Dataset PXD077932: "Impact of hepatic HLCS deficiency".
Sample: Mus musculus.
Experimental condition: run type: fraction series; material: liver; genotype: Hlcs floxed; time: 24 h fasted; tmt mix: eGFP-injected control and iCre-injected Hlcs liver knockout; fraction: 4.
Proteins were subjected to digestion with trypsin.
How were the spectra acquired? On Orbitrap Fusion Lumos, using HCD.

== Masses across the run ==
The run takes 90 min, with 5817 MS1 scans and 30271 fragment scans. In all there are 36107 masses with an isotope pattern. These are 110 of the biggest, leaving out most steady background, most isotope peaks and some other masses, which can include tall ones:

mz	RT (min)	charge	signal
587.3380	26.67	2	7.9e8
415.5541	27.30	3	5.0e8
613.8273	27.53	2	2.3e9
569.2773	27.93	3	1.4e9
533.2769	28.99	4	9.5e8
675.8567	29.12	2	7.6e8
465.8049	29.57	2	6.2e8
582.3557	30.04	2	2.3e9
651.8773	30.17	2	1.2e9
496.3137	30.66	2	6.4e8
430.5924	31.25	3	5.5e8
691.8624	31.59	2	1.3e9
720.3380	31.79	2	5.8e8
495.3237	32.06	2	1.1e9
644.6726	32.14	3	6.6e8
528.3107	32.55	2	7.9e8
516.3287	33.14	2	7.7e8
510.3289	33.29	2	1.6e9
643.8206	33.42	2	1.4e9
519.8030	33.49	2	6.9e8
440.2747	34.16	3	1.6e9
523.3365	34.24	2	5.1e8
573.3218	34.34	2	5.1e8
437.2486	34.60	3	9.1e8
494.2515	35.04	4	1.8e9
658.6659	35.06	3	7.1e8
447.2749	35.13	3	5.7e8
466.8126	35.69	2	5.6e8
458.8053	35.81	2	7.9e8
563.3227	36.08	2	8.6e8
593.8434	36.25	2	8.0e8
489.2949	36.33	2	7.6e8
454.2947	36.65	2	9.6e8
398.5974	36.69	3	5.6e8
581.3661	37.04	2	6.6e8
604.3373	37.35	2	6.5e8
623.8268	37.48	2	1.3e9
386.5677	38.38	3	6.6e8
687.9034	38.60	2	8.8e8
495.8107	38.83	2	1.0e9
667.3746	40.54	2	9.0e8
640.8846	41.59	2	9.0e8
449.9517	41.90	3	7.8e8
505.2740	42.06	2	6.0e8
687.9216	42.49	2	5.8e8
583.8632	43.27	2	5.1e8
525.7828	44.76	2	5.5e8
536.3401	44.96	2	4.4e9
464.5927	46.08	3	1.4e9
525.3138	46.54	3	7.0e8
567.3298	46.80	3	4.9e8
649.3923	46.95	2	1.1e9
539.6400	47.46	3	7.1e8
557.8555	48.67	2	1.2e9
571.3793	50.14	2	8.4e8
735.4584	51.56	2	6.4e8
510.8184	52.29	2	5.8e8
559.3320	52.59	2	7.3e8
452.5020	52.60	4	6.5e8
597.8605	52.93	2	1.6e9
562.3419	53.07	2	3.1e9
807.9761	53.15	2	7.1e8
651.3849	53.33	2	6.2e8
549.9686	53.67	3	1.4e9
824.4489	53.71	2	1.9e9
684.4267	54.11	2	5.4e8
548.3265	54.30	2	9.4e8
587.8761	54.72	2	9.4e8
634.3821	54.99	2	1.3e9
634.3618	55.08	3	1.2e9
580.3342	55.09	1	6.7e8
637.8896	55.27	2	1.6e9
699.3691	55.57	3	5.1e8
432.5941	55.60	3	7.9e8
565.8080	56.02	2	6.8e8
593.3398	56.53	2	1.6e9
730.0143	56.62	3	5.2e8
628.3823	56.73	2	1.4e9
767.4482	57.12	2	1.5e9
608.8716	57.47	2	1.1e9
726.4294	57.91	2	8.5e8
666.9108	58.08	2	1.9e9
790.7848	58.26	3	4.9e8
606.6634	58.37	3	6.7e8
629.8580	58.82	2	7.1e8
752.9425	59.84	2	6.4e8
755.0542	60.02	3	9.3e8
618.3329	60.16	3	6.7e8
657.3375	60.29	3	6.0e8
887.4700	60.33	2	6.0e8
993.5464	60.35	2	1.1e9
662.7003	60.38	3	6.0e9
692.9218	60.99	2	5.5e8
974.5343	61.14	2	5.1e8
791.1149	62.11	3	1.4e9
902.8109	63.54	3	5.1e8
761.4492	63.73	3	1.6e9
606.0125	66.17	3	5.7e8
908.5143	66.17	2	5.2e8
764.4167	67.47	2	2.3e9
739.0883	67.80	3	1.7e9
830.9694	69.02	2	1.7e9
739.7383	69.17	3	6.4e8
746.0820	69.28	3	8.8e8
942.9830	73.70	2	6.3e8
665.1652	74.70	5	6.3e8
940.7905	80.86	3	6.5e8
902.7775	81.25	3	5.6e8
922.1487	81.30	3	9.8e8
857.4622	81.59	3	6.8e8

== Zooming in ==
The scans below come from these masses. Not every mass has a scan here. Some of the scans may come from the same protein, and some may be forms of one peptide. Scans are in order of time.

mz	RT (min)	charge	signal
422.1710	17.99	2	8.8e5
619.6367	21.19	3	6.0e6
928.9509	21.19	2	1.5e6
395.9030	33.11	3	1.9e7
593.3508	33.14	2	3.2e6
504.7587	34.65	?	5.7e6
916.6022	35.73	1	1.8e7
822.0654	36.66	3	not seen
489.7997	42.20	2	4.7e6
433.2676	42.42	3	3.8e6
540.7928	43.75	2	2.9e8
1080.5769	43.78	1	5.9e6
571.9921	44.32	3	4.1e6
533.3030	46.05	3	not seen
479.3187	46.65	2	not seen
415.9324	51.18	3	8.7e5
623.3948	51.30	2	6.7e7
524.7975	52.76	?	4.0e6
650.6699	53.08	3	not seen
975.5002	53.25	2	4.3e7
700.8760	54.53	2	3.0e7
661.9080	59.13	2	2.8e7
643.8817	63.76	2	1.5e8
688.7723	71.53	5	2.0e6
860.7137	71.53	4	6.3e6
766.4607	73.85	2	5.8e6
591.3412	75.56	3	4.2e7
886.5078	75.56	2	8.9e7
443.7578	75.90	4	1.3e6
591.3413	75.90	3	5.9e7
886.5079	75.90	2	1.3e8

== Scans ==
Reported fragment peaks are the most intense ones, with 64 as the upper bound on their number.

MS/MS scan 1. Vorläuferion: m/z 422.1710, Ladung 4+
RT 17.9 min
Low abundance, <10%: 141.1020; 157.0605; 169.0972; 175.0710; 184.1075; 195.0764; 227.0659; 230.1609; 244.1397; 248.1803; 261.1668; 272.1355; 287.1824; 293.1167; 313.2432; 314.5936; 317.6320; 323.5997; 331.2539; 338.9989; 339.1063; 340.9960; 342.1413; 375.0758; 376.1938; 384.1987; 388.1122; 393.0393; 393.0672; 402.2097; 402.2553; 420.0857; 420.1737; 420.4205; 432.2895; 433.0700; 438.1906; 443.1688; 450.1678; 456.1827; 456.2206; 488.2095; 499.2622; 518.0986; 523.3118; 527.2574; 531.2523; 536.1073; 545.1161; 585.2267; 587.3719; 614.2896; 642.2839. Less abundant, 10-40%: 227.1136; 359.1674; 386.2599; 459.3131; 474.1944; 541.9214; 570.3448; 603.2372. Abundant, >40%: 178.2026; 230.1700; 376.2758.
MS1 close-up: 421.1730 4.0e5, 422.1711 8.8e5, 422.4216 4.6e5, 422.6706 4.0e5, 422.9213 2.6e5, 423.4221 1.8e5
Best hit: unknown

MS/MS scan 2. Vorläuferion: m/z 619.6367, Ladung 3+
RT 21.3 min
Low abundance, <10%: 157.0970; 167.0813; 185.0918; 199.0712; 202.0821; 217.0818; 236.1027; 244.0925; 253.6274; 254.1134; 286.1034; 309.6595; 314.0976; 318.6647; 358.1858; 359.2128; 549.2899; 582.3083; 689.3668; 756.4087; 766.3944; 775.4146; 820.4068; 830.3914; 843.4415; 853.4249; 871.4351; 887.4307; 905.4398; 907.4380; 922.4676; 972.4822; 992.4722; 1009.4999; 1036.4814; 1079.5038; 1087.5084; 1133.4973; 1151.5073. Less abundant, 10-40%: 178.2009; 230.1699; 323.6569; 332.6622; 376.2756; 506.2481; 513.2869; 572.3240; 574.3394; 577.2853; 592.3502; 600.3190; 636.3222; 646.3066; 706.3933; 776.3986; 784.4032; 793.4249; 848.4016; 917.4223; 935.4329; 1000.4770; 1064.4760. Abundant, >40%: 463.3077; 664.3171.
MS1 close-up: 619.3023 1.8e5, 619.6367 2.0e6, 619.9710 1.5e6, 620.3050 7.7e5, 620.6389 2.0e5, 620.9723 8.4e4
Best hit: [TMT6plex]-EM[Oxidation]ASPSSESNESK[TMT6plex], probability 99%
Source protein: SEC23-interacting protein (Sec23ip, Q6NZC7)
Explained peaks: internal SP-28 (157.0970) | internal SP-18 (167.0813) | internal SP (185.0918) | internal SE-18 (199.0712) | internal SN (202.0821) | internal SE (217.0818) | whole tag (230.1699) | internal NE (244.0925) | b1 (359.2128) | y1 (376.2756) | y2 (463.3077) | b2 (506.2481) | b3-64 (513.2869) | a3 (549.2899) | y3-18 (574.3394) | b3 (577.2853) | y3 (592.3502) | b4-64 (600.3190) | a4 (636.3222) | b4-18 (646.3066) | b4 (664.3171) | y4-17 (689.3668) | y4 (706.3933) | y5-18 (775.4146) | y5-17 (776.3986) | b6-64 (784.4032) | y5 (793.4249) | a6 (820.4068) | b6-18 (830.3914) | b6 (848.4016) | b7-64 (871.4351) | y6-17 (905.4398) | a7 (907.4380) | b7-18 (917.4223) | y6 (922.4676) | b7 (935.4329) | y7-17 (992.4722) | b8-64 (1000.4770) | y7 (1009.4999) | a8 (1036.4814) | b8 (1064.4760) | y8-17 (1079.5038) | b9-64 (1087.5084) | b9-18 (1133.4973) | b9 (1151.5073)

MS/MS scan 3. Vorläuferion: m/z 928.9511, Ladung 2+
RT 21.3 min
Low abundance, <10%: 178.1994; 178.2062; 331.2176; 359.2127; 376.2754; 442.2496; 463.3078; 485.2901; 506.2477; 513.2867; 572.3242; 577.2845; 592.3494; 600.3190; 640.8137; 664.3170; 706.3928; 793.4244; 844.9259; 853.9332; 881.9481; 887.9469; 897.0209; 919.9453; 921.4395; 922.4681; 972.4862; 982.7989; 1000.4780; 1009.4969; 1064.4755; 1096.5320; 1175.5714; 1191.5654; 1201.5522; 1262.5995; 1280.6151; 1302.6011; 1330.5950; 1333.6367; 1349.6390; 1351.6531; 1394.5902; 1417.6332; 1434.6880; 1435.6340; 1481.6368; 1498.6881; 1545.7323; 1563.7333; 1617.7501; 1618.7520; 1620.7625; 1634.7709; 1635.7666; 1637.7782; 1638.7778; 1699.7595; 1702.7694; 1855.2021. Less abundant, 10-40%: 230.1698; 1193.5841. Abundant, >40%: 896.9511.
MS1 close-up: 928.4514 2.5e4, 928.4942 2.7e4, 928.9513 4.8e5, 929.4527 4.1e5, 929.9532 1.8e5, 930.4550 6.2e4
The same neutral mass as scan 2, at another charge and at about the same time. Recurring here: scan 2's b8, y1, y2, y3, y4, y5, y6 and y7.
Best hit: [TMT6plex]-EM[Oxidation]ASPSSESNESK[TMT6plex], probability 99%
Source protein: SEC23-interacting protein (Sec23ip, Q6NZC7)
Explained peaks: whole tag (230.1698) | a1 (331.2176) | b1 (359.2127) | y1 (376.2754) | b2-64 (442.2496) | y2 (463.3078) | b2 (506.2477) | b3-64 (513.2867) | b3 (577.2845) | y3 (592.3494) | b4-64 (600.3190) | y10(2+) (640.8137) | b4 (664.3170) | y4 (706.3928) | y5 (793.4244) | parent-64(2+) (896.9511) | parent-18(2+) (919.9453) | y6 (922.4681) | b8-64 (1000.4780) | y7 (1009.4969) | b8 (1064.4755) | y8 (1096.5320) | y9-18 (1175.5714) | y9 (1193.5841) | b10-64 (1201.5522) | y10-18 (1262.5995) | y10 (1280.6151) | b11-64 (1330.5950) | y11-18 (1333.6367) | y11 (1351.6531) | b11 (1394.5902) | b12-64 (1417.6332) | y12-64 (1434.6880) | b12 (1481.6368) | y12 (1498.6881)

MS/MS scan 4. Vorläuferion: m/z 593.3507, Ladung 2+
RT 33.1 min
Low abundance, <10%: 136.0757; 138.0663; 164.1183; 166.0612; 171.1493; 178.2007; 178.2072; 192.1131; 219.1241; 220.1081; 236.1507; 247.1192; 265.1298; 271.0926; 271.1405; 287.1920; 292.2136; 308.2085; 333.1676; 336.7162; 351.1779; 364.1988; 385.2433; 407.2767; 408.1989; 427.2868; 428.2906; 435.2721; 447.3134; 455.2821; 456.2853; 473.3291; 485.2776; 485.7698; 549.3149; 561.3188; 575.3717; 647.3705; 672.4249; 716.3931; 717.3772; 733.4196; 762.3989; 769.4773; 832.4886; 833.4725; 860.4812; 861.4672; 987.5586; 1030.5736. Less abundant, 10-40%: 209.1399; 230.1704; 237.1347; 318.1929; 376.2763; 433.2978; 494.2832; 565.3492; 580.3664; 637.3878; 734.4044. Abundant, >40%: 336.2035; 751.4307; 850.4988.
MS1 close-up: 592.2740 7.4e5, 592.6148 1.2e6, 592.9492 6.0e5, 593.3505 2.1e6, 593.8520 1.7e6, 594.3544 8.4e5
Best hit: VVHVNGFGK[TMT6plex], probability 99%
Source protein: Dihydrolipoyl dehydrogenase, mitochondrial (Dld, O08749)
Explained peaks: a2 (171.1493) | internal VH-28 (209.1399) | whole tag (230.1704) | internal VH (237.1347) | internal VNG (271.1405) | a3 (308.2085) | b3-18 (318.1929) | b3 (336.2035) | internal HVN (351.1779) | y1 (376.2763) | a4 (407.2767) | internal HVNG (408.1989) | y2 (433.2978) | b4 (435.2721) | y7-17(2+) (485.7698) | y7(2+) (494.2832) | b5 (549.3149) | y3 (580.3664) | y4 (637.3878) | y5-17 (734.4044) | y5 (751.4307) | y6-17 (833.4725) | y6 (850.4988) | y7 (987.5586)

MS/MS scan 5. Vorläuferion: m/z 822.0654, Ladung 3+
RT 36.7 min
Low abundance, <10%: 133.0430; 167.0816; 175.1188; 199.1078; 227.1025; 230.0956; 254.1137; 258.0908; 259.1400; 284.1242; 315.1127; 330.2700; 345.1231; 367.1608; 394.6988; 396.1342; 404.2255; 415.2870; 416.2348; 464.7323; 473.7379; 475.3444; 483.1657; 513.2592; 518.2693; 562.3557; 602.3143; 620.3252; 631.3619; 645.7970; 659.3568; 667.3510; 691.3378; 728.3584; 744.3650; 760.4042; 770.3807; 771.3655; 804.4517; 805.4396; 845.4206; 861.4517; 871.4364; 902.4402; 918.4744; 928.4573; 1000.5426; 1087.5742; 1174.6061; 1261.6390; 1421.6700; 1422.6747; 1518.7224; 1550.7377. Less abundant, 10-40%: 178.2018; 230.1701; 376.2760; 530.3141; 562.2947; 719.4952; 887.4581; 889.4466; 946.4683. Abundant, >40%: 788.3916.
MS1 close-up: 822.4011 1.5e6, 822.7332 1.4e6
Best hit: K[TMT6plex]GDEETGPC[Carbamidomethyl]SSSLVPEGTGATR, probability 95%
Source protein: Lipopolysaccharide-responsive and beige-like anchor protein (Lrba, Q9ESE1)
Explained peaks: Imm-C(cam) (133.0430) | y1 (175.1188) | internal PE-28 (199.1078) | internal PE (227.1025) | internal PC[Carbamidomethyl]-28 (230.0956) | whole tag (230.1701) | internal PC[Carbamidomethyl] (258.0908) | y2-17 (259.1400) | internal PEG (284.1242) | internal GPC[Carbamidomethyl] (315.1127) | a1 (330.2700) | internal PC[Carbamidomethyl]S (345.1231) | b5(2+) (394.6988) | y4 (404.2255) | b2 (415.2870) | b7-18(2+) (464.7323) | b7(2+) (473.7379) | b8-18(2+) (513.2592) | b3 (530.3141) | y6 (562.2947) | a4 (631.3619) | b10(2+) (645.7970) | b4 (659.3568) | y7 (691.3378) | a5 (760.4042) | b5-17 (771.3655) | b5 (788.3916) | a6 (861.4517) | b6-18 (871.4364) | y9 (887.4581) | b6 (889.4466) | a7 (918.4744) | b7-18 (928.4573) | b7 (946.4683) | y10 (1000.5426) | y11 (1087.5742) | y12 (1174.6061) | y13 (1261.6390) | y14 (1421.6700) | y14 13C (1422.6747) | y15 (1518.7224)

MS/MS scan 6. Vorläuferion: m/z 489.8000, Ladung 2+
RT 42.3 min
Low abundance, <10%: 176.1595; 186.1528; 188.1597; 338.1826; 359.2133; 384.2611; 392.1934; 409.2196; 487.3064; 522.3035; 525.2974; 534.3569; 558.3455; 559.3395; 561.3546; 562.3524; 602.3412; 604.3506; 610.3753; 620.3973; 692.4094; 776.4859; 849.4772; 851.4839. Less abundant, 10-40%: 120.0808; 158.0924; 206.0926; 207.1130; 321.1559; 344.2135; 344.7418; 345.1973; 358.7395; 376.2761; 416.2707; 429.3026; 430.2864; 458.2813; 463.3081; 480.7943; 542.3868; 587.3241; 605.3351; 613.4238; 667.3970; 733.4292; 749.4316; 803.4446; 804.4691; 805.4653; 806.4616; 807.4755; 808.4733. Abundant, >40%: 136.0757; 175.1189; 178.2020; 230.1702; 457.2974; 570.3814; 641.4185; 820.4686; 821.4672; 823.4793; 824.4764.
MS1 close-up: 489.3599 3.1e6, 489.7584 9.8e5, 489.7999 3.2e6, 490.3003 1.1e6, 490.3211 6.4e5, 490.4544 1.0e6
Best hit: [TMT6plex]-GGLIAYR, probability 99%
Source protein: Inositol polyphosphate 1-phosphatase (Inpp1, P49442)
Explained peaks: Imm-Y (136.0757) | y1-17 (158.0924) | y1 (175.1189) | whole tag (230.1702) | y2-17 (321.1559) | y2 (338.1826) | b2 (344.2135) | y3-17 (392.1934) | y3 (409.2196) | a3 (429.3026) | b3 (457.2974) | parent-18(2+) (480.7943) | y4 (522.3035) | a4 (542.3868) | b4 (570.3814) | a5 (613.4238) | b5 (641.4185) | y6 (692.4094)

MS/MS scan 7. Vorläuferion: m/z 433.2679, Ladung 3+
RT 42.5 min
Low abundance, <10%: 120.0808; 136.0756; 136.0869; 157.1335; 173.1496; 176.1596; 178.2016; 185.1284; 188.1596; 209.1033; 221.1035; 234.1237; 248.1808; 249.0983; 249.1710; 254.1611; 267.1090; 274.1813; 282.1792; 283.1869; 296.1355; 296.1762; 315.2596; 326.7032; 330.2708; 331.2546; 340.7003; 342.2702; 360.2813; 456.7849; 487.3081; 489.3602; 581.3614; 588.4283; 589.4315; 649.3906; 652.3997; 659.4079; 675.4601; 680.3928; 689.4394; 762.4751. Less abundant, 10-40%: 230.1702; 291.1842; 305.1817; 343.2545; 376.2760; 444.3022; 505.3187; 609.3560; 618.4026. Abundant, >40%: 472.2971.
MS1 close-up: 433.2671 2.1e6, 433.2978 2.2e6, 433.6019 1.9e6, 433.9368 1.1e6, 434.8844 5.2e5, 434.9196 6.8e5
Best hit: [TMT6plex]-LEHALEK[TMT6plex], probability 99%
Source protein: Lipopolysaccharide-responsive and beige-like anchor protein (Lrba, Q9ESE1)
Explained peaks: internal AL-28 (157.1335) | internal AL (185.1284) | internal HA (209.1033) | whole tag (230.1702) | internal EH-18 (249.0983) | internal EH (267.1090) | b3-18(2+) (296.1762) | b3(2+) (305.1817) | a1 (315.2596) | b4(2+) (340.7003) | b1 (343.2545) | y1 (376.2760) | a2 (444.3022) | b2 (472.2971) | y2-18 (487.3081) | y2 (505.3187) | a3 (581.3614) | b3 (609.3560) | y3 (618.4026) | a4 (652.3997) | b4 (680.3928) | y4 (689.4394)

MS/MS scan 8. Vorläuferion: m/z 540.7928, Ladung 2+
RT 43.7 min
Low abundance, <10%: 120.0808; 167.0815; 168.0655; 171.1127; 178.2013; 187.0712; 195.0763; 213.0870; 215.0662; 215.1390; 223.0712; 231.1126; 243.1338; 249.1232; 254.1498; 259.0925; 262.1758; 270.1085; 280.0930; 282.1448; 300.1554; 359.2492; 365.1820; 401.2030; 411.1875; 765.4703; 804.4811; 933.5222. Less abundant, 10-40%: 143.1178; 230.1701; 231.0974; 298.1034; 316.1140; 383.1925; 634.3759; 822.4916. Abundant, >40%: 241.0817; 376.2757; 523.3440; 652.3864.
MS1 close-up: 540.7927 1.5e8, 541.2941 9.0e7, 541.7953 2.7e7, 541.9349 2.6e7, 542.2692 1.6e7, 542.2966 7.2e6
Best hit: EEGIEFK[TMT6plex], probability 99%
Source protein: Dihydrolipoyl dehydrogenase, mitochondrial (Dld, O08749)
Explained peaks: Imm-F (120.0808) | internal GI-28 (143.1178) | internal GI (171.1127) | internal EG (187.0712) | internal IE-28 (215.1390) | whole tag (230.1701) | a2 (231.0974) | b2-18 (241.0817) | internal IE (243.1338) | b2 (259.0925) | internal EGI-18 (282.1448) | b3-18 (298.1034) | internal EGI (300.1554) | b3 (316.1140) | y1-17 (359.2492) | y1 (376.2757) | b4-18 (411.1875) | y2 (523.3440) | y3-18 (634.3759) | y3 (652.3864) | y4 (765.4703) | y5-18 (804.4811) | y5 (822.4916) | y6-18 (933.5222)

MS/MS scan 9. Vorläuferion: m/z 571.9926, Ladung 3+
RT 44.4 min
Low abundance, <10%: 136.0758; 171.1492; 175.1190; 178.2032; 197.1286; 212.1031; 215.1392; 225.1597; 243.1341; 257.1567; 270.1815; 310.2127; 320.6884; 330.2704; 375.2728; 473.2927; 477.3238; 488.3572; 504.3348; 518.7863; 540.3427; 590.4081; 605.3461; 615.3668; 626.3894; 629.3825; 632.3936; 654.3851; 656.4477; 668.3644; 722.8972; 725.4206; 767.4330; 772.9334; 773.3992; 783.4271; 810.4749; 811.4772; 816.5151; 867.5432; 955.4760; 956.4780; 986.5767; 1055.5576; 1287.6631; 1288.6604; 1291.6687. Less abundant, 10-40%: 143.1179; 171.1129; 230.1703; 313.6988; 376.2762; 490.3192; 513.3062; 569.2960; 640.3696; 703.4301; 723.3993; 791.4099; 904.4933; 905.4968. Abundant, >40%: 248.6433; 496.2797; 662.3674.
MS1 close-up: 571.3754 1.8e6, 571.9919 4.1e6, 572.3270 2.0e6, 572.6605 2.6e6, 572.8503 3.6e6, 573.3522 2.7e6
Best hit: unknown

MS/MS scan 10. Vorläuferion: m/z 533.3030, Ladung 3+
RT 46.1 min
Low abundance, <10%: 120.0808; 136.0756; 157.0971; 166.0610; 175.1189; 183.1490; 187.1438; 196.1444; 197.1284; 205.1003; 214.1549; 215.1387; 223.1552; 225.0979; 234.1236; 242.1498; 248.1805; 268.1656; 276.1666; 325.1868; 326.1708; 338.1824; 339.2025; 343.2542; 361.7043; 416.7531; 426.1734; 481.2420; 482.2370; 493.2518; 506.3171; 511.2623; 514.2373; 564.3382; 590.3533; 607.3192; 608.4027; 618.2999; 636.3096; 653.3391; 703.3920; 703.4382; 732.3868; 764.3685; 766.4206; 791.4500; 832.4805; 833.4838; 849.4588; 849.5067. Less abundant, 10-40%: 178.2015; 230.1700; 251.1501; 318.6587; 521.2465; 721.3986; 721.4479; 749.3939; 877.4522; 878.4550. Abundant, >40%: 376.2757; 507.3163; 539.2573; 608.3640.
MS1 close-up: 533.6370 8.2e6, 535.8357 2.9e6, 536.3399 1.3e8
Best hit: IHSSGGPLQITMK[TMT6plex], probability 99%
Source protein: Phosphopantothenate--cysteine ligase (Ppcs, Q8VDG5)
Explained peaks: internal IT-28 (187.1438) | internal IT-18 (197.1284) | internal LQ-28 (214.1549) | internal IT (215.1387) | a2 (223.1552) | internal HS (225.0979) | whole tag (230.1700) | internal LQ (242.1498) | b2 (251.1501) | internal GPL (268.1656) | b7(2+) (318.6587) | internal GGPL (325.1868) | b3 (338.1824) | internal PLQ (339.2025) | y1 (376.2757) | b5 (482.2370) | y2 (507.3163) | a6 (511.2623) | b6-18 (521.2465) | b6 (539.2573) | y3-18 (590.3533) | y3 (608.3640) | b7-18 (618.2999) | b7 (636.3096) | y4-18 (703.4382) | a8 (721.3986) | y4 (721.4479) | b8 (749.3939) | y5-17 (832.4805) | a9 (849.4588) | y5 (849.5067) | b9 (877.4522)

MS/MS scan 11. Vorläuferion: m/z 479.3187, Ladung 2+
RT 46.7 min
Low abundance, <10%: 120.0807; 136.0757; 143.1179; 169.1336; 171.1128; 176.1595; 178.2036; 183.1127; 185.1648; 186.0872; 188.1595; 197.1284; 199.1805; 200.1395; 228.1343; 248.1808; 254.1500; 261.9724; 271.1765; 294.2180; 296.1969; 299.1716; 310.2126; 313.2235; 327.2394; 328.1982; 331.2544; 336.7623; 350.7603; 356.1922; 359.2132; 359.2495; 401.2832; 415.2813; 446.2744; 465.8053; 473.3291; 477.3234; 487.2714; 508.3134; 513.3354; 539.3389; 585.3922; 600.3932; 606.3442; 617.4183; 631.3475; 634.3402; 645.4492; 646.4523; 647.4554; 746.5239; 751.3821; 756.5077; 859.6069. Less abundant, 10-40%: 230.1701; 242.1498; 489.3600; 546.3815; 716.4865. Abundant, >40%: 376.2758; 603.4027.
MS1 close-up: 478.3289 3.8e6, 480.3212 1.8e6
Best hit: AGLIGGIK[TMT6plex], probability 99%
Source protein: Aromatic-L-amino-acid decarboxylase (Ddc, O88533)
Explained peaks: internal GL-28 (143.1179) | internal GL (171.1128) | internal IGG (228.1343) | whole tag (230.1701) | b3 (242.1498) | y1-17 (359.2495) | y1 (376.2758) | y2 (489.3600) | y3 (546.3815) | y4-18 (585.3922) | y4 (603.4027) | y5 (716.4865)

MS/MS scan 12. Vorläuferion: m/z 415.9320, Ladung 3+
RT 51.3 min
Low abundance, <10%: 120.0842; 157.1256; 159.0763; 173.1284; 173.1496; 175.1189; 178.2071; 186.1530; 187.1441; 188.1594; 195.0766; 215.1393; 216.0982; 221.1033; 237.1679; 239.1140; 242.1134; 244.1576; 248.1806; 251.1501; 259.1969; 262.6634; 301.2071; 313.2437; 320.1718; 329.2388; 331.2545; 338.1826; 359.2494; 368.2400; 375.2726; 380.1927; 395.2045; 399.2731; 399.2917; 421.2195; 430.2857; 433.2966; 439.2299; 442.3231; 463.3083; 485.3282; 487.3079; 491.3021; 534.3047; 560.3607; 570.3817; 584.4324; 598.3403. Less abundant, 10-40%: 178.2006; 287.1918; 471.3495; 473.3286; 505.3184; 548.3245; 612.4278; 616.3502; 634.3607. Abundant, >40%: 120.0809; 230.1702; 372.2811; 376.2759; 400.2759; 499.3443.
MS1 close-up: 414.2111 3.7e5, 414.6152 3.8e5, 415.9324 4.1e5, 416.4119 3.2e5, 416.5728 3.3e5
Best hit: [TMT6plex]-GLVIEEK[TMT6plex], probability 98%
Source protein: Phosphopantothenate--cysteine ligase (Ppcs, Q8VDG5)
Explained peaks: whole tag (230.1702) | y2-18(2+) (244.1576) | a1 (259.1969) | b1 (287.1918) | y1-17 (359.2494) | a2 (372.2811) | y1 (376.2759) | b2 (400.2759) | a3 (471.3495) | y2-18 (487.3079) | b3 (499.3443) | y2 (505.3184) | a4 (584.4324) | b4 (612.4278) | y3-18 (616.3502) | y3 (634.3607)

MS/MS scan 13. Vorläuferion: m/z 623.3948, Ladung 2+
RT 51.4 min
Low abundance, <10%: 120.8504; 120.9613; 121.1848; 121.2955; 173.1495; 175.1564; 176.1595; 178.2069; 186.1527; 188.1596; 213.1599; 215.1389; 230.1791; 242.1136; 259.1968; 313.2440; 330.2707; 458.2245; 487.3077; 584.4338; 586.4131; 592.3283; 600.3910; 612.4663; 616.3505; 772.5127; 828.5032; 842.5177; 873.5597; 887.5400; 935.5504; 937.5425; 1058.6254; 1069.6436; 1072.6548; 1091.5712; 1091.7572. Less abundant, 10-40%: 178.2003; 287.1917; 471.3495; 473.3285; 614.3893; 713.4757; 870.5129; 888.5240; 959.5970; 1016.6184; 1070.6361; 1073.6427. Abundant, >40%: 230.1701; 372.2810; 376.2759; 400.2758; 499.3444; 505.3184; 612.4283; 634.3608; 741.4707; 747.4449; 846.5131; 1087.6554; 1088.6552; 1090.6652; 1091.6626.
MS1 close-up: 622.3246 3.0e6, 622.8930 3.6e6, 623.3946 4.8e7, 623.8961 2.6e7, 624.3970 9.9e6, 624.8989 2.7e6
Same neutral mass as scan 12, in a different charge state and at about the same time. The peaks in common include scan 12's b1, b2, b3, b4, y1, y2 and y3.
Best hit: [TMT6plex]-GLVIEEK[TMT6plex], probability 99%
Source protein: Phosphopantothenate--cysteine ligase (Ppcs, Q8VDG5)
Explained peaks: internal LV (213.1599) | whole tag (230.1701) | a1 (259.1968) | b1 (287.1917) | a2 (372.2810) | y1 (376.2759) | b2 (400.2758) | a3 (471.3495) | y2-18 (487.3077) | b3 (499.3444) | y2 (505.3184) | a4 (584.4338) | b4 (612.4283) | parent-18(2+) (614.3893) | y3-18 (616.3505) | y3 (634.3608) | a5 (713.4757) | b5 (741.4707) | y4 (747.4449) | y5-18 (828.5032) | a6 (842.5177) | y5 (846.5131) | b6 (870.5129) | y6 (959.5970)

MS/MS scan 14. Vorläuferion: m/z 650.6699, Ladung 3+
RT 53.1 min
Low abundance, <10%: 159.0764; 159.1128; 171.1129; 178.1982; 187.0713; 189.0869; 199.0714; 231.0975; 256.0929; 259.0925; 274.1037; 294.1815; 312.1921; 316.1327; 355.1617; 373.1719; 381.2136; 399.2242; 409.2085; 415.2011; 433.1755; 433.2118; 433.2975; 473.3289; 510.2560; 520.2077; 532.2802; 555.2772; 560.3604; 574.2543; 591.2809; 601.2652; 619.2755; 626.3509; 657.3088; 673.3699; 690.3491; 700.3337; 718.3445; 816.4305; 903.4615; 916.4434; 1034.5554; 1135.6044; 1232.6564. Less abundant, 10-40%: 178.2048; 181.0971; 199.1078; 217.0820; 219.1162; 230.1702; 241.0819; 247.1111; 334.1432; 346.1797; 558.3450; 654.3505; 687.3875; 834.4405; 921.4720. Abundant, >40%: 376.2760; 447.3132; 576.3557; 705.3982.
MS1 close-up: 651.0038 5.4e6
Best hit: GESVM[Oxidation]VVPTLSEEEAK[TMT6plex], probability 99%
Source protein: Peroxiredoxin-6 (Prdx6, O08709)
Explained peaks: a2 (159.0764) | internal PT-28 (171.1129) | internal PT-18 (181.0971) | b2 (187.0713) | internal ES-28 (189.0869) | internal ES-18 (199.0714) | internal PT (199.1078) | internal ES (217.0820) | internal VM[Oxidation]-28 (219.1162) | whole tag (230.1702) | internal EE-28 (231.0975) | internal EE-18 (241.0819) | internal VM[Oxidation] (247.1111) | b3-18 (256.0929) | internal EE (259.0925) | b3 (274.1037) | internal PTL-18 (294.1815) | internal PTL (312.1921) | internal SVM[Oxidation]-18 (316.1327) | internal SVM[Oxidation] (334.1432) | internal VM[Oxidation]V (346.1797) | b4-18 (355.1617) | b4 (373.1719) | y1 (376.2760) | internal PTLS (399.2242) | y5-17(2+) (409.2085) | internal SVM[Oxidation]V (433.2118) | y2 (447.3132) | b5 (520.2077) | b6-64 (555.2772) | y3-18 (558.3450) | y3 (576.3557) | a6 (591.2809) | b6-18 (601.2652) | b6 (619.2755) | b7-64 (654.3505) | internal PTLSEE (657.3088) | y4-18 (687.3875) | a7 (690.3491) | b7-18 (700.3337) | y4 (705.3982) | b7 (718.3445) | y5-18 (816.4305) | y5 (834.4405) | y6-18 (903.4615) | b9 (916.4434) | y6 (921.4720) | y7 (1034.5554) | y8 (1135.6044) | y9 (1232.6564)

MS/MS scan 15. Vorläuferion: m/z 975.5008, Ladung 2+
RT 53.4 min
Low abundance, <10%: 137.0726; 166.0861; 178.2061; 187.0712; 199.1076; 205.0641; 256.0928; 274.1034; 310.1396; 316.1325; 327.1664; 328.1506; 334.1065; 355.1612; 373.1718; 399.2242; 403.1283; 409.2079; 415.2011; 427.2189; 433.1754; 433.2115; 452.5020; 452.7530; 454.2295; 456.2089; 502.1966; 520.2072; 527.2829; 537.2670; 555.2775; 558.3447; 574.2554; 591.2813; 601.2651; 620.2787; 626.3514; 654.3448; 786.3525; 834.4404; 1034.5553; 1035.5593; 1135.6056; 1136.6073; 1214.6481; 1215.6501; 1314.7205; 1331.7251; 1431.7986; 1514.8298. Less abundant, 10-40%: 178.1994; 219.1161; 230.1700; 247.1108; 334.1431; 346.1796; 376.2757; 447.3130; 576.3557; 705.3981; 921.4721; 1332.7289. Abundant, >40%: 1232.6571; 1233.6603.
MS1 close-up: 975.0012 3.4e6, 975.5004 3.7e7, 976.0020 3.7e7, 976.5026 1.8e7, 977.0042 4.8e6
The same neutral mass as scan 14, at another charge and at about the same time. The peaks in common include that scan's y2, y3, y4, y5, y6, y7, y8 and y9.
Best hit: GESVM[Oxidation]VVPTLSEEEAK[TMT6plex], probability 99%
Source protein: Peroxiredoxin-6 (Prdx6, O08709)
Explained peaks: b2 (187.0712) | internal PT (199.1076) | internal VM[Oxidation]-28 (219.1161) | whole tag (230.1700) | internal VM[Oxidation] (247.1108) | b3-18 (256.0928) | b3 (274.1034) | internal SVM[Oxidation]-18 (316.1325) | internal SVM[Oxidation] (334.1431) | internal VM[Oxidation]V (346.1796) | b4-18 (355.1612) | b4 (373.1718) | y1 (376.2757) | internal PTLS (399.2242) | internal SVM[Oxidation]V (433.2115) | y2 (447.3130) | b5-64 (456.2089) | b5-18 (502.1966) | b5 (520.2072) | b6-64 (555.2775) | y3-18 (558.3447) | y3 (576.3557) | b6-18 (601.2651) | b7-64 (654.3448) | y4 (705.3981) | y5 (834.4404) | y6 (921.4721) | y7 (1034.5553) | y8 (1135.6056) | y8 13C (1136.6073) | y9-18 (1214.6481) | y9-18 13C (1215.6501) | y9 (1232.6571) | y10 (1331.7251)

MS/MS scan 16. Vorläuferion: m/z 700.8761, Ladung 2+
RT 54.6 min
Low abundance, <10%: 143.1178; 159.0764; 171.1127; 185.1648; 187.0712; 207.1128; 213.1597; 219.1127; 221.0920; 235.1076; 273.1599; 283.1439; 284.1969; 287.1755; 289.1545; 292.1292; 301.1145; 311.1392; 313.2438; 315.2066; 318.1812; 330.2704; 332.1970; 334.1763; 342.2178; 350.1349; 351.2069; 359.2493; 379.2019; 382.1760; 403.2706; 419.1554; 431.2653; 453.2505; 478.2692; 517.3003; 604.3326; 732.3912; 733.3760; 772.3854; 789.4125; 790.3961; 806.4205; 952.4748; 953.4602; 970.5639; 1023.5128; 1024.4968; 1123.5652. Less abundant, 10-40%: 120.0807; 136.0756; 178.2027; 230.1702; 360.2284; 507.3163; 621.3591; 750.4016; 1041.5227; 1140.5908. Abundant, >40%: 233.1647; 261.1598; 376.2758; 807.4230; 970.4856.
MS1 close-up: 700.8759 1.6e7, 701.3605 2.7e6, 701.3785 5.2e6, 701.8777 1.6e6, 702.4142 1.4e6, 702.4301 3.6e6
Best hit: FIVAYGENMK[TMT6plex], probability 99%
Source protein: Thiol S-methyltransferase TMT1B (Tmt1b, Q9DD20)
Explained peaks: Imm-F (120.0807) | Imm-Y (136.0756) | internal VA-28 (143.1178) | internal GE-28 (159.0764) | internal VA (171.1127) | internal IV-28 (185.1648) | internal GE (187.0712) | internal AY-28 (207.1128) | internal IV (213.1597) | internal YG (221.0920) | whole tag (230.1702) | a2 (233.1647) | internal AY (235.1076) | b2 (261.1598) | internal IVA (284.1969) | internal AYG (292.1292) | internal GEN (301.1145) | internal VAY (334.1763) | b3-18 (342.2178) | internal YGE (350.1349) | y1-17 (359.2493) | b3 (360.2284) | y1 (376.2758) | a4 (403.2706) | b4 (431.2653) | y2 (507.3163) | y3-17 (604.3326) | y3 (621.3591) | y4-18 (732.3912) | y4-17 (733.3760) | y4 (750.4016) | y5-18 (789.4125) | y5-17 (790.3961) | y5 (807.4230) | y6-18 (952.4748) | y6-17 (953.4602) | y6 (970.4856) | y7-18 (1023.5128) | y7-17 (1024.4968) | y7 (1041.5227) | y8-17 (1123.5652) | y8 (1140.5908)

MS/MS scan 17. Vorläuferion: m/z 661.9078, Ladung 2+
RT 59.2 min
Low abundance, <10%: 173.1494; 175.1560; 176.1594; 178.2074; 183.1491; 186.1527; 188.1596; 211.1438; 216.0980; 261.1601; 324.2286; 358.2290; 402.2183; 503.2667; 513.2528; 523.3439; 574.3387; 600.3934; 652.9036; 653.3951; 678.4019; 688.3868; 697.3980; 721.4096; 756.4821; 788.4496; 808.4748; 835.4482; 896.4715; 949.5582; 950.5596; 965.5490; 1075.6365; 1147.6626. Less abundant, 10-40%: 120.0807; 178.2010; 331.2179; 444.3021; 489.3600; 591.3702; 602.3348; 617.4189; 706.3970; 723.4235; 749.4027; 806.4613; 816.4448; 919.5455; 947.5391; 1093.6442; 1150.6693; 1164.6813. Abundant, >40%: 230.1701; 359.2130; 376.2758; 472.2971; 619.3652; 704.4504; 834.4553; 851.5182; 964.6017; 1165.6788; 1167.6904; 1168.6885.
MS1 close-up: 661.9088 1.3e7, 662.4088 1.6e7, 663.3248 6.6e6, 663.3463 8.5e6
Best hit: [TMT6plex]-ELFSQIK[TMT6plex], probability 99%
Source protein: Thiol S-methyltransferase TMT1B (Tmt1b, Q9DD20)
Explained peaks: Imm-F (120.0807) | internal SQ (216.0980) | whole tag (230.1701) | internal LF (261.1601) | a1 (331.2179) | b1 (359.2130) | y1 (376.2758) | a2 (444.3021) | b2 (472.2971) | y2 (489.3600) | a3 (591.3702) | y3-17 (600.3934) | y3 (617.4189) | b3 (619.3652) | parent-18(2+) (652.9036) | parent-17(2+) (653.3951) | a4 (678.4019) | b4-18 (688.3868) | y4 (704.4504) | b4 (706.3970) | a5 (806.4613) | b5-18 (816.4448) | b5 (834.4553) | y5 (851.5182) | a6 (919.5455) | b6 (947.5391) | y6 (964.6017)

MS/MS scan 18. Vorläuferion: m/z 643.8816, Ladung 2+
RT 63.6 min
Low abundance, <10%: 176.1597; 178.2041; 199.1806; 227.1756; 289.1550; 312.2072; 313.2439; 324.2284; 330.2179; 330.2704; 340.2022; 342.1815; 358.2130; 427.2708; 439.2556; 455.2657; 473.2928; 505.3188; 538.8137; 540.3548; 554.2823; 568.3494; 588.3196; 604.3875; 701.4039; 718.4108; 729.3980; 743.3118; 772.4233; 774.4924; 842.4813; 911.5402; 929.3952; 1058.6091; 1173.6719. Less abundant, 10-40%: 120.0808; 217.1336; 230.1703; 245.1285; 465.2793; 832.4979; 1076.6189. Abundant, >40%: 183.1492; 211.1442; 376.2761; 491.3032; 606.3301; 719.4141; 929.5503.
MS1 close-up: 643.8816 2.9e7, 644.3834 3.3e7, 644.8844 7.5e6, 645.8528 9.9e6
Best hit: LPFPIIDDK[TMT6plex], probability 99%
Source protein: Peroxiredoxin-6 (Prdx6, O08709)
Explained peaks: Imm-F (120.0808) | a2 (183.1492) | internal II-28 (199.1806) | b2 (211.1442) | internal PF-28 (217.1336) | internal II (227.1756) | whole tag (230.1703) | internal PF (245.1285) | internal PII (324.2284) | a3 (330.2179) | b3-18 (340.2022) | internal PFP (342.1815) | b3 (358.2130) | y1 (376.2761) | a4 (427.2708) | internal PIID (439.2556) | b4 (455.2657) | y6(2+) (465.2793) | y2-18 (473.2928) | y2 (491.3032) | y7(2+) (538.8137) | a5 (540.3548) | internal PIIDD (554.2823) | b5 (568.3494) | y3-18 (588.3196) | y3 (606.3301) | y4-18 (701.4039) | y4 (719.4141) | y5 (832.4979) | y6-18 (911.5402) | y6 (929.5503) | y7-18 (1058.6091) | y7 (1076.6189) | y8 (1173.6719)

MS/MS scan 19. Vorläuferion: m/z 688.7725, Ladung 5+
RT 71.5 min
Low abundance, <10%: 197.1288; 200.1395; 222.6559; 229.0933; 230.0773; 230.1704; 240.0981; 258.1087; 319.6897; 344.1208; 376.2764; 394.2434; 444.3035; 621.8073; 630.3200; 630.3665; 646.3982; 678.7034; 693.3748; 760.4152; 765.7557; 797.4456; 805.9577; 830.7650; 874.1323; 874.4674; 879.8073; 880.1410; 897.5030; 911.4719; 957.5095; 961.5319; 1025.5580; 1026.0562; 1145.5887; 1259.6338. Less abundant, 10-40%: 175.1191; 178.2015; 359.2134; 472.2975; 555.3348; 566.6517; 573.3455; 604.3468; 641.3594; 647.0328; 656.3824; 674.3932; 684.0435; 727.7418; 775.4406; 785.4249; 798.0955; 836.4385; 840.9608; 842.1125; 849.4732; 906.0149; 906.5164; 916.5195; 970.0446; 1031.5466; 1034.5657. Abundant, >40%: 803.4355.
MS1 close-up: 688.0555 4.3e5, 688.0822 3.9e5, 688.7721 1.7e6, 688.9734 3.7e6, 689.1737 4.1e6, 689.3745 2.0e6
Best hit: [TMT6plex]-ELTTEIDNNIEQISSYK[TMT6plex]SEITELRR, probability 95%
Source protein: Keratin, type I cytoskeletal 10 (KRT10, P13645, Homo sapiens) (or a close relative), a common contaminant
Explained peaks: y1 (175.1191) | y3(2+) (222.6559) | internal NN (229.0933) | internal DN (230.0773) | whole tag (230.1704) | internal EQ-18 (240.0981) | internal EQ (258.1087) | internal DNN (344.1208) | b1 (359.2134) | y6(2+) (394.2434) | y3 (444.3035) | b2 (472.2975) | b3-18 (555.3348) | y12(3+) (566.6517) | b3 (573.3455) | y13(3+) (604.3468) | a4 (646.3982) | y14(3+) (647.0328) | b4-18 (656.3824) | b4 (674.3932) | y16(3+) (727.7418) | y17(3+) (765.7557) | a5 (775.4406) | b5-18 (785.4249) | y11-17(2+) (797.4456) | b5 (803.4355) | y11(2+) (805.9577) | y12-17(2+) (840.9608) | y19(3+) (842.1125) | y12(2+) (849.4732) | y20(3+) (879.8073) | y20(3+) 13C (880.1410) | y13-17(2+) (897.5030) | y13(2+) (906.0149) | y13(2+) 13C (906.5164) | b6 (916.5195) | y14-17(2+) (961.5319) | y14(2+) (970.0446) | y15-18(2+) (1025.5580) | y15-17(2+) (1026.0562) | b7 (1031.5466) | y15(2+) (1034.5657) | b8 (1145.5887) | b9 (1259.6338)

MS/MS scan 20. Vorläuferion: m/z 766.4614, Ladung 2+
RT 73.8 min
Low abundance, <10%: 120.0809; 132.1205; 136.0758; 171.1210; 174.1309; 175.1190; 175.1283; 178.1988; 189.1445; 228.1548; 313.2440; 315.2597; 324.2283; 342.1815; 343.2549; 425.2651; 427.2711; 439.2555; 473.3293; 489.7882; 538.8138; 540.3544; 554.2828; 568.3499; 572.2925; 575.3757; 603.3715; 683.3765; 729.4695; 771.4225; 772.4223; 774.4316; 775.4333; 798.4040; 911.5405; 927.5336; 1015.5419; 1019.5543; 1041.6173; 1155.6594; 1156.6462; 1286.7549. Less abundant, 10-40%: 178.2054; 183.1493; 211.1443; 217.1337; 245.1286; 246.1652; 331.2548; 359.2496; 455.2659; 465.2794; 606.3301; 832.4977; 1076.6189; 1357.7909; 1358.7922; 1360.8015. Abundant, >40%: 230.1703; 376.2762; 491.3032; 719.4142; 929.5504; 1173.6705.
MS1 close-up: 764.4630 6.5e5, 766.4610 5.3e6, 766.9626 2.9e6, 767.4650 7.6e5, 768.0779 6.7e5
Best hit: none found

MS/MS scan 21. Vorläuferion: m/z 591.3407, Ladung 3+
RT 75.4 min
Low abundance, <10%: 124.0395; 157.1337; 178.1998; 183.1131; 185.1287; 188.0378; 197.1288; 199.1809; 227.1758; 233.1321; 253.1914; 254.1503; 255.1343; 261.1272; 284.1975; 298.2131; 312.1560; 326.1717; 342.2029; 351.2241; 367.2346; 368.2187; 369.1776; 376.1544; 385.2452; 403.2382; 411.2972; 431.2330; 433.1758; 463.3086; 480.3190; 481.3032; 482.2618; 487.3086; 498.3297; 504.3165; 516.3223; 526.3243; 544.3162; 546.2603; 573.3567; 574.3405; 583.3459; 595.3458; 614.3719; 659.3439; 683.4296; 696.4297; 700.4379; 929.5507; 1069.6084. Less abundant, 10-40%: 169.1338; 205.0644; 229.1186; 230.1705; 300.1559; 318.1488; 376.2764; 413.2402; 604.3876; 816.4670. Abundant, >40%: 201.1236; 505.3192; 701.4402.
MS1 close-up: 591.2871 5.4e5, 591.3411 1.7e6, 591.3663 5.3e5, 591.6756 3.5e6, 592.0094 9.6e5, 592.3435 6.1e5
Best hit: DLAILLGM[Oxidation]LDPVEK[TMT6plex], probability 98%
Source protein: Peroxiredoxin-6 (Prdx6, O08709)
Explained peaks: internal LA-28 (157.1337) | internal PV-28 (169.1338) | internal LA (185.1287) | internal PV (197.1288) | internal IL-28 (199.1809) | a2 (201.1236) | internal GM[Oxidation] (205.0644) | internal IL (227.1758) | b2 (229.1186) | whole tag (230.1705) | internal M[Oxidation]L-28 (233.1321) | internal M[Oxidation]L (261.1272) | internal LLG (284.1975) | internal LAI (298.2131) | b3 (300.1559) | internal DPV (312.1560) | internal LGM[Oxidation] (318.1488) | internal LDP (326.1717) | y4(2+) (351.2241) | internal M[Oxidation]LD (376.1544) | y1 (376.2764) | a4 (385.2452) | internal LAIL (411.2972) | b4 (413.2402) | internal LLGM[Oxidation] (431.2330) | internal GM[Oxidation]LD (433.1758) | y2-18 (487.3086) | a5 (498.3297) | y2 (505.3192) | b5 (526.3243) | y3 (604.3876) | y4-18 (683.4296) | b7 (696.4297) | y4 (701.4402) | y5 (816.4670) | y6 (929.5507) | y8-64 (1069.6084)

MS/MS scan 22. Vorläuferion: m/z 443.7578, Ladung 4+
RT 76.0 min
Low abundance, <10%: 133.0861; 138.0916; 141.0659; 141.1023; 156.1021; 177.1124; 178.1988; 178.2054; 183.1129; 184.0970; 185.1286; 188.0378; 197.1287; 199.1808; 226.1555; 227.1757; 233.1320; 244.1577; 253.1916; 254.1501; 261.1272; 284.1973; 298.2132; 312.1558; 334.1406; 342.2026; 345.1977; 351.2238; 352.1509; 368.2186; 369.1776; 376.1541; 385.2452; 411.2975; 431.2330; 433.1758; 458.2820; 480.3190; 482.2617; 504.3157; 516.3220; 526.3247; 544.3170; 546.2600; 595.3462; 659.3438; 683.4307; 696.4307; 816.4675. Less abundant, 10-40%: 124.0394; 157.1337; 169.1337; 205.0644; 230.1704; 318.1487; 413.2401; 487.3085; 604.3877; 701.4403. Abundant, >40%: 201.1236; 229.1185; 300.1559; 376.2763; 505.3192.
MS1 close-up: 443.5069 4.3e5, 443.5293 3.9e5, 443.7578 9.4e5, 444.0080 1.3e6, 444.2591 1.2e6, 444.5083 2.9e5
Same neutral mass as scan 21, at another charge. The peaks in common include scan 21's b5, b7, y1, y2, y3, y4, y4(2+) and y5.
Best hit: DLAILLGM[Oxidation]LDPVEK[TMT6plex], probability 99%
Source protein: Peroxiredoxin-6 (Prdx6, O08709)
Explained peaks: internal LA-28 (157.1337) | internal PV-28 (169.1337) | internal LA (185.1286) | internal PV (197.1287) | internal IL-28 (199.1808) | a2 (201.1236) | internal GM[Oxidation] (205.0644) | internal IL (227.1757) | b2 (229.1185) | whole tag (230.1704) | internal M[Oxidation]L-28 (233.1320) | y2-18(2+) (244.1577) | internal M[Oxidation]L (261.1272) | internal LLG (284.1973) | internal LAI (298.2132) | b3 (300.1559) | internal DPV (312.1558) | internal LGM[Oxidation] (318.1487) | y4(2+) (351.2238) | internal M[Oxidation]LD (376.1541) | y1 (376.2763) | a4 (385.2452) | internal LAIL (411.2975) | b4 (413.2401) | internal LLGM[Oxidation] (431.2330) | internal GM[Oxidation]LD (433.1758) | y2-18 (487.3085) | y2 (505.3192) | b5 (526.3247) | y3 (604.3877) | y4-18 (683.4307) | b7 (696.4307) | y4 (701.4403) | y5 (816.4675)

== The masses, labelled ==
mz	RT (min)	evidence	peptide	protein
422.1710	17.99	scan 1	not assigned	-
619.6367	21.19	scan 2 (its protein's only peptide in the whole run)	[TMT6plex]-EM[Oxidation]ASPSSESNESK[TMT6plex]	Sec23ip (rests on one peptide)
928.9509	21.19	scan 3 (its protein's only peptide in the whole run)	[TMT6plex]-EM[Oxidation]ASPSSESNESK[TMT6plex]	Sec23ip (rests on one peptide)
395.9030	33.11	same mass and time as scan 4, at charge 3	VVHVNGFGK[TMT6plex]	Dld
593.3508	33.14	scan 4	VVHVNGFGK[TMT6plex]	Dld
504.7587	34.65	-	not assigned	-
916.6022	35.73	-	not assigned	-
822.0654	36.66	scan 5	K[TMT6plex]GDEETGPC[Carbamidomethyl]SSSLVPEGTGATR	Lrba
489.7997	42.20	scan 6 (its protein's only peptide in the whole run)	[TMT6plex]-GGLIAYR	Inpp1 (rests on one peptide)
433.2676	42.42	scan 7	[TMT6plex]-LEHALEK[TMT6plex]	Lrba
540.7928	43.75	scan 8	EEGIEFK[TMT6plex]	Dld
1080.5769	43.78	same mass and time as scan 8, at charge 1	EEGIEFK[TMT6plex]	Dld
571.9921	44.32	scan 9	not assigned	-
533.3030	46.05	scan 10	IHSSGGPLQITMK[TMT6plex]	Ppcs
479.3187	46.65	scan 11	AGLIGGIK[TMT6plex]	Ddc
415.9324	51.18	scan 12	[TMT6plex]-GLVIEEK[TMT6plex]	Ppcs
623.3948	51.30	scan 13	[TMT6plex]-GLVIEEK[TMT6plex]	Ppcs
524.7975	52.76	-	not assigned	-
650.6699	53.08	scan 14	GESVM[Oxidation]VVPTLSEEEAK[TMT6plex]	Prdx6
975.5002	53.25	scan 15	GESVM[Oxidation]VVPTLSEEEAK[TMT6plex]	Prdx6
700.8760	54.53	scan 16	FIVAYGENMK[TMT6plex]	Tmt1b
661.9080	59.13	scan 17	[TMT6plex]-ELFSQIK[TMT6plex]	Tmt1b
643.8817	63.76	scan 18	LPFPIIDDK[TMT6plex]	Prdx6
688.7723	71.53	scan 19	[TMT6plex]-ELTTEIDNNIEQISSYK[TMT6plex]SEITELRR	KRT10 of Homo sapiens (or a close relative), a contaminant
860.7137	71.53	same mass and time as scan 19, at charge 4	[TMT6plex]-ELTTEIDNNIEQISSYK[TMT6plex]SEITELRR	KRT10 of Homo sapiens (or a close relative), a contaminant
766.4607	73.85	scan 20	not assigned	-
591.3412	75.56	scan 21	DLAILLGM[Oxidation]LDPVEK[TMT6plex]	Prdx6
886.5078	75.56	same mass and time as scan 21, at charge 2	DLAILLGM[Oxidation]LDPVEK[TMT6plex]	Prdx6
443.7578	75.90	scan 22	DLAILLGM[Oxidation]LDPVEK[TMT6plex]	Prdx6
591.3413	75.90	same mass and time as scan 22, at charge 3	DLAILLGM[Oxidation]LDPVEK[TMT6plex]	Prdx6
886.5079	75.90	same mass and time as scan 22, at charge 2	DLAILLGM[Oxidation]LDPVEK[TMT6plex]	Prdx6

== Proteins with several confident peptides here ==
- Scans 4 and 8: 2 peptides of Dihydrolipoyl dehydrogenase, mitochondrial (Dld, O08749). These scans cover residues 147-155 and 411-417 of its 509 residues.
- Scans 5 and 7: 2 peptides of Lipopolysaccharide-responsive and beige-like anchor protein (Lrba, Q9ESE1). These scans cover residues 942-963 and 1804-1810 of its 2856 residues.
- Scans 10, 12 and 13: 2 peptides of Phosphopantothenate--cysteine ligase (Ppcs, Q8VDG5). These scans cover residues 196-208 and 288-294 of its 311 residues.
- Scans 14, 15, 18, 21 and 22: 3 peptides of Peroxiredoxin-6 (Prdx6, O08709). These scans cover residues 98-106, 109-122 and 184-199 of its 224 residues.
- Scans 16 and 17: 2 peptides of Thiol S-methyltransferase TMT1B (Tmt1b, Q9DD20). These scans cover residues 57-63 and 122-131 of its 244 residues.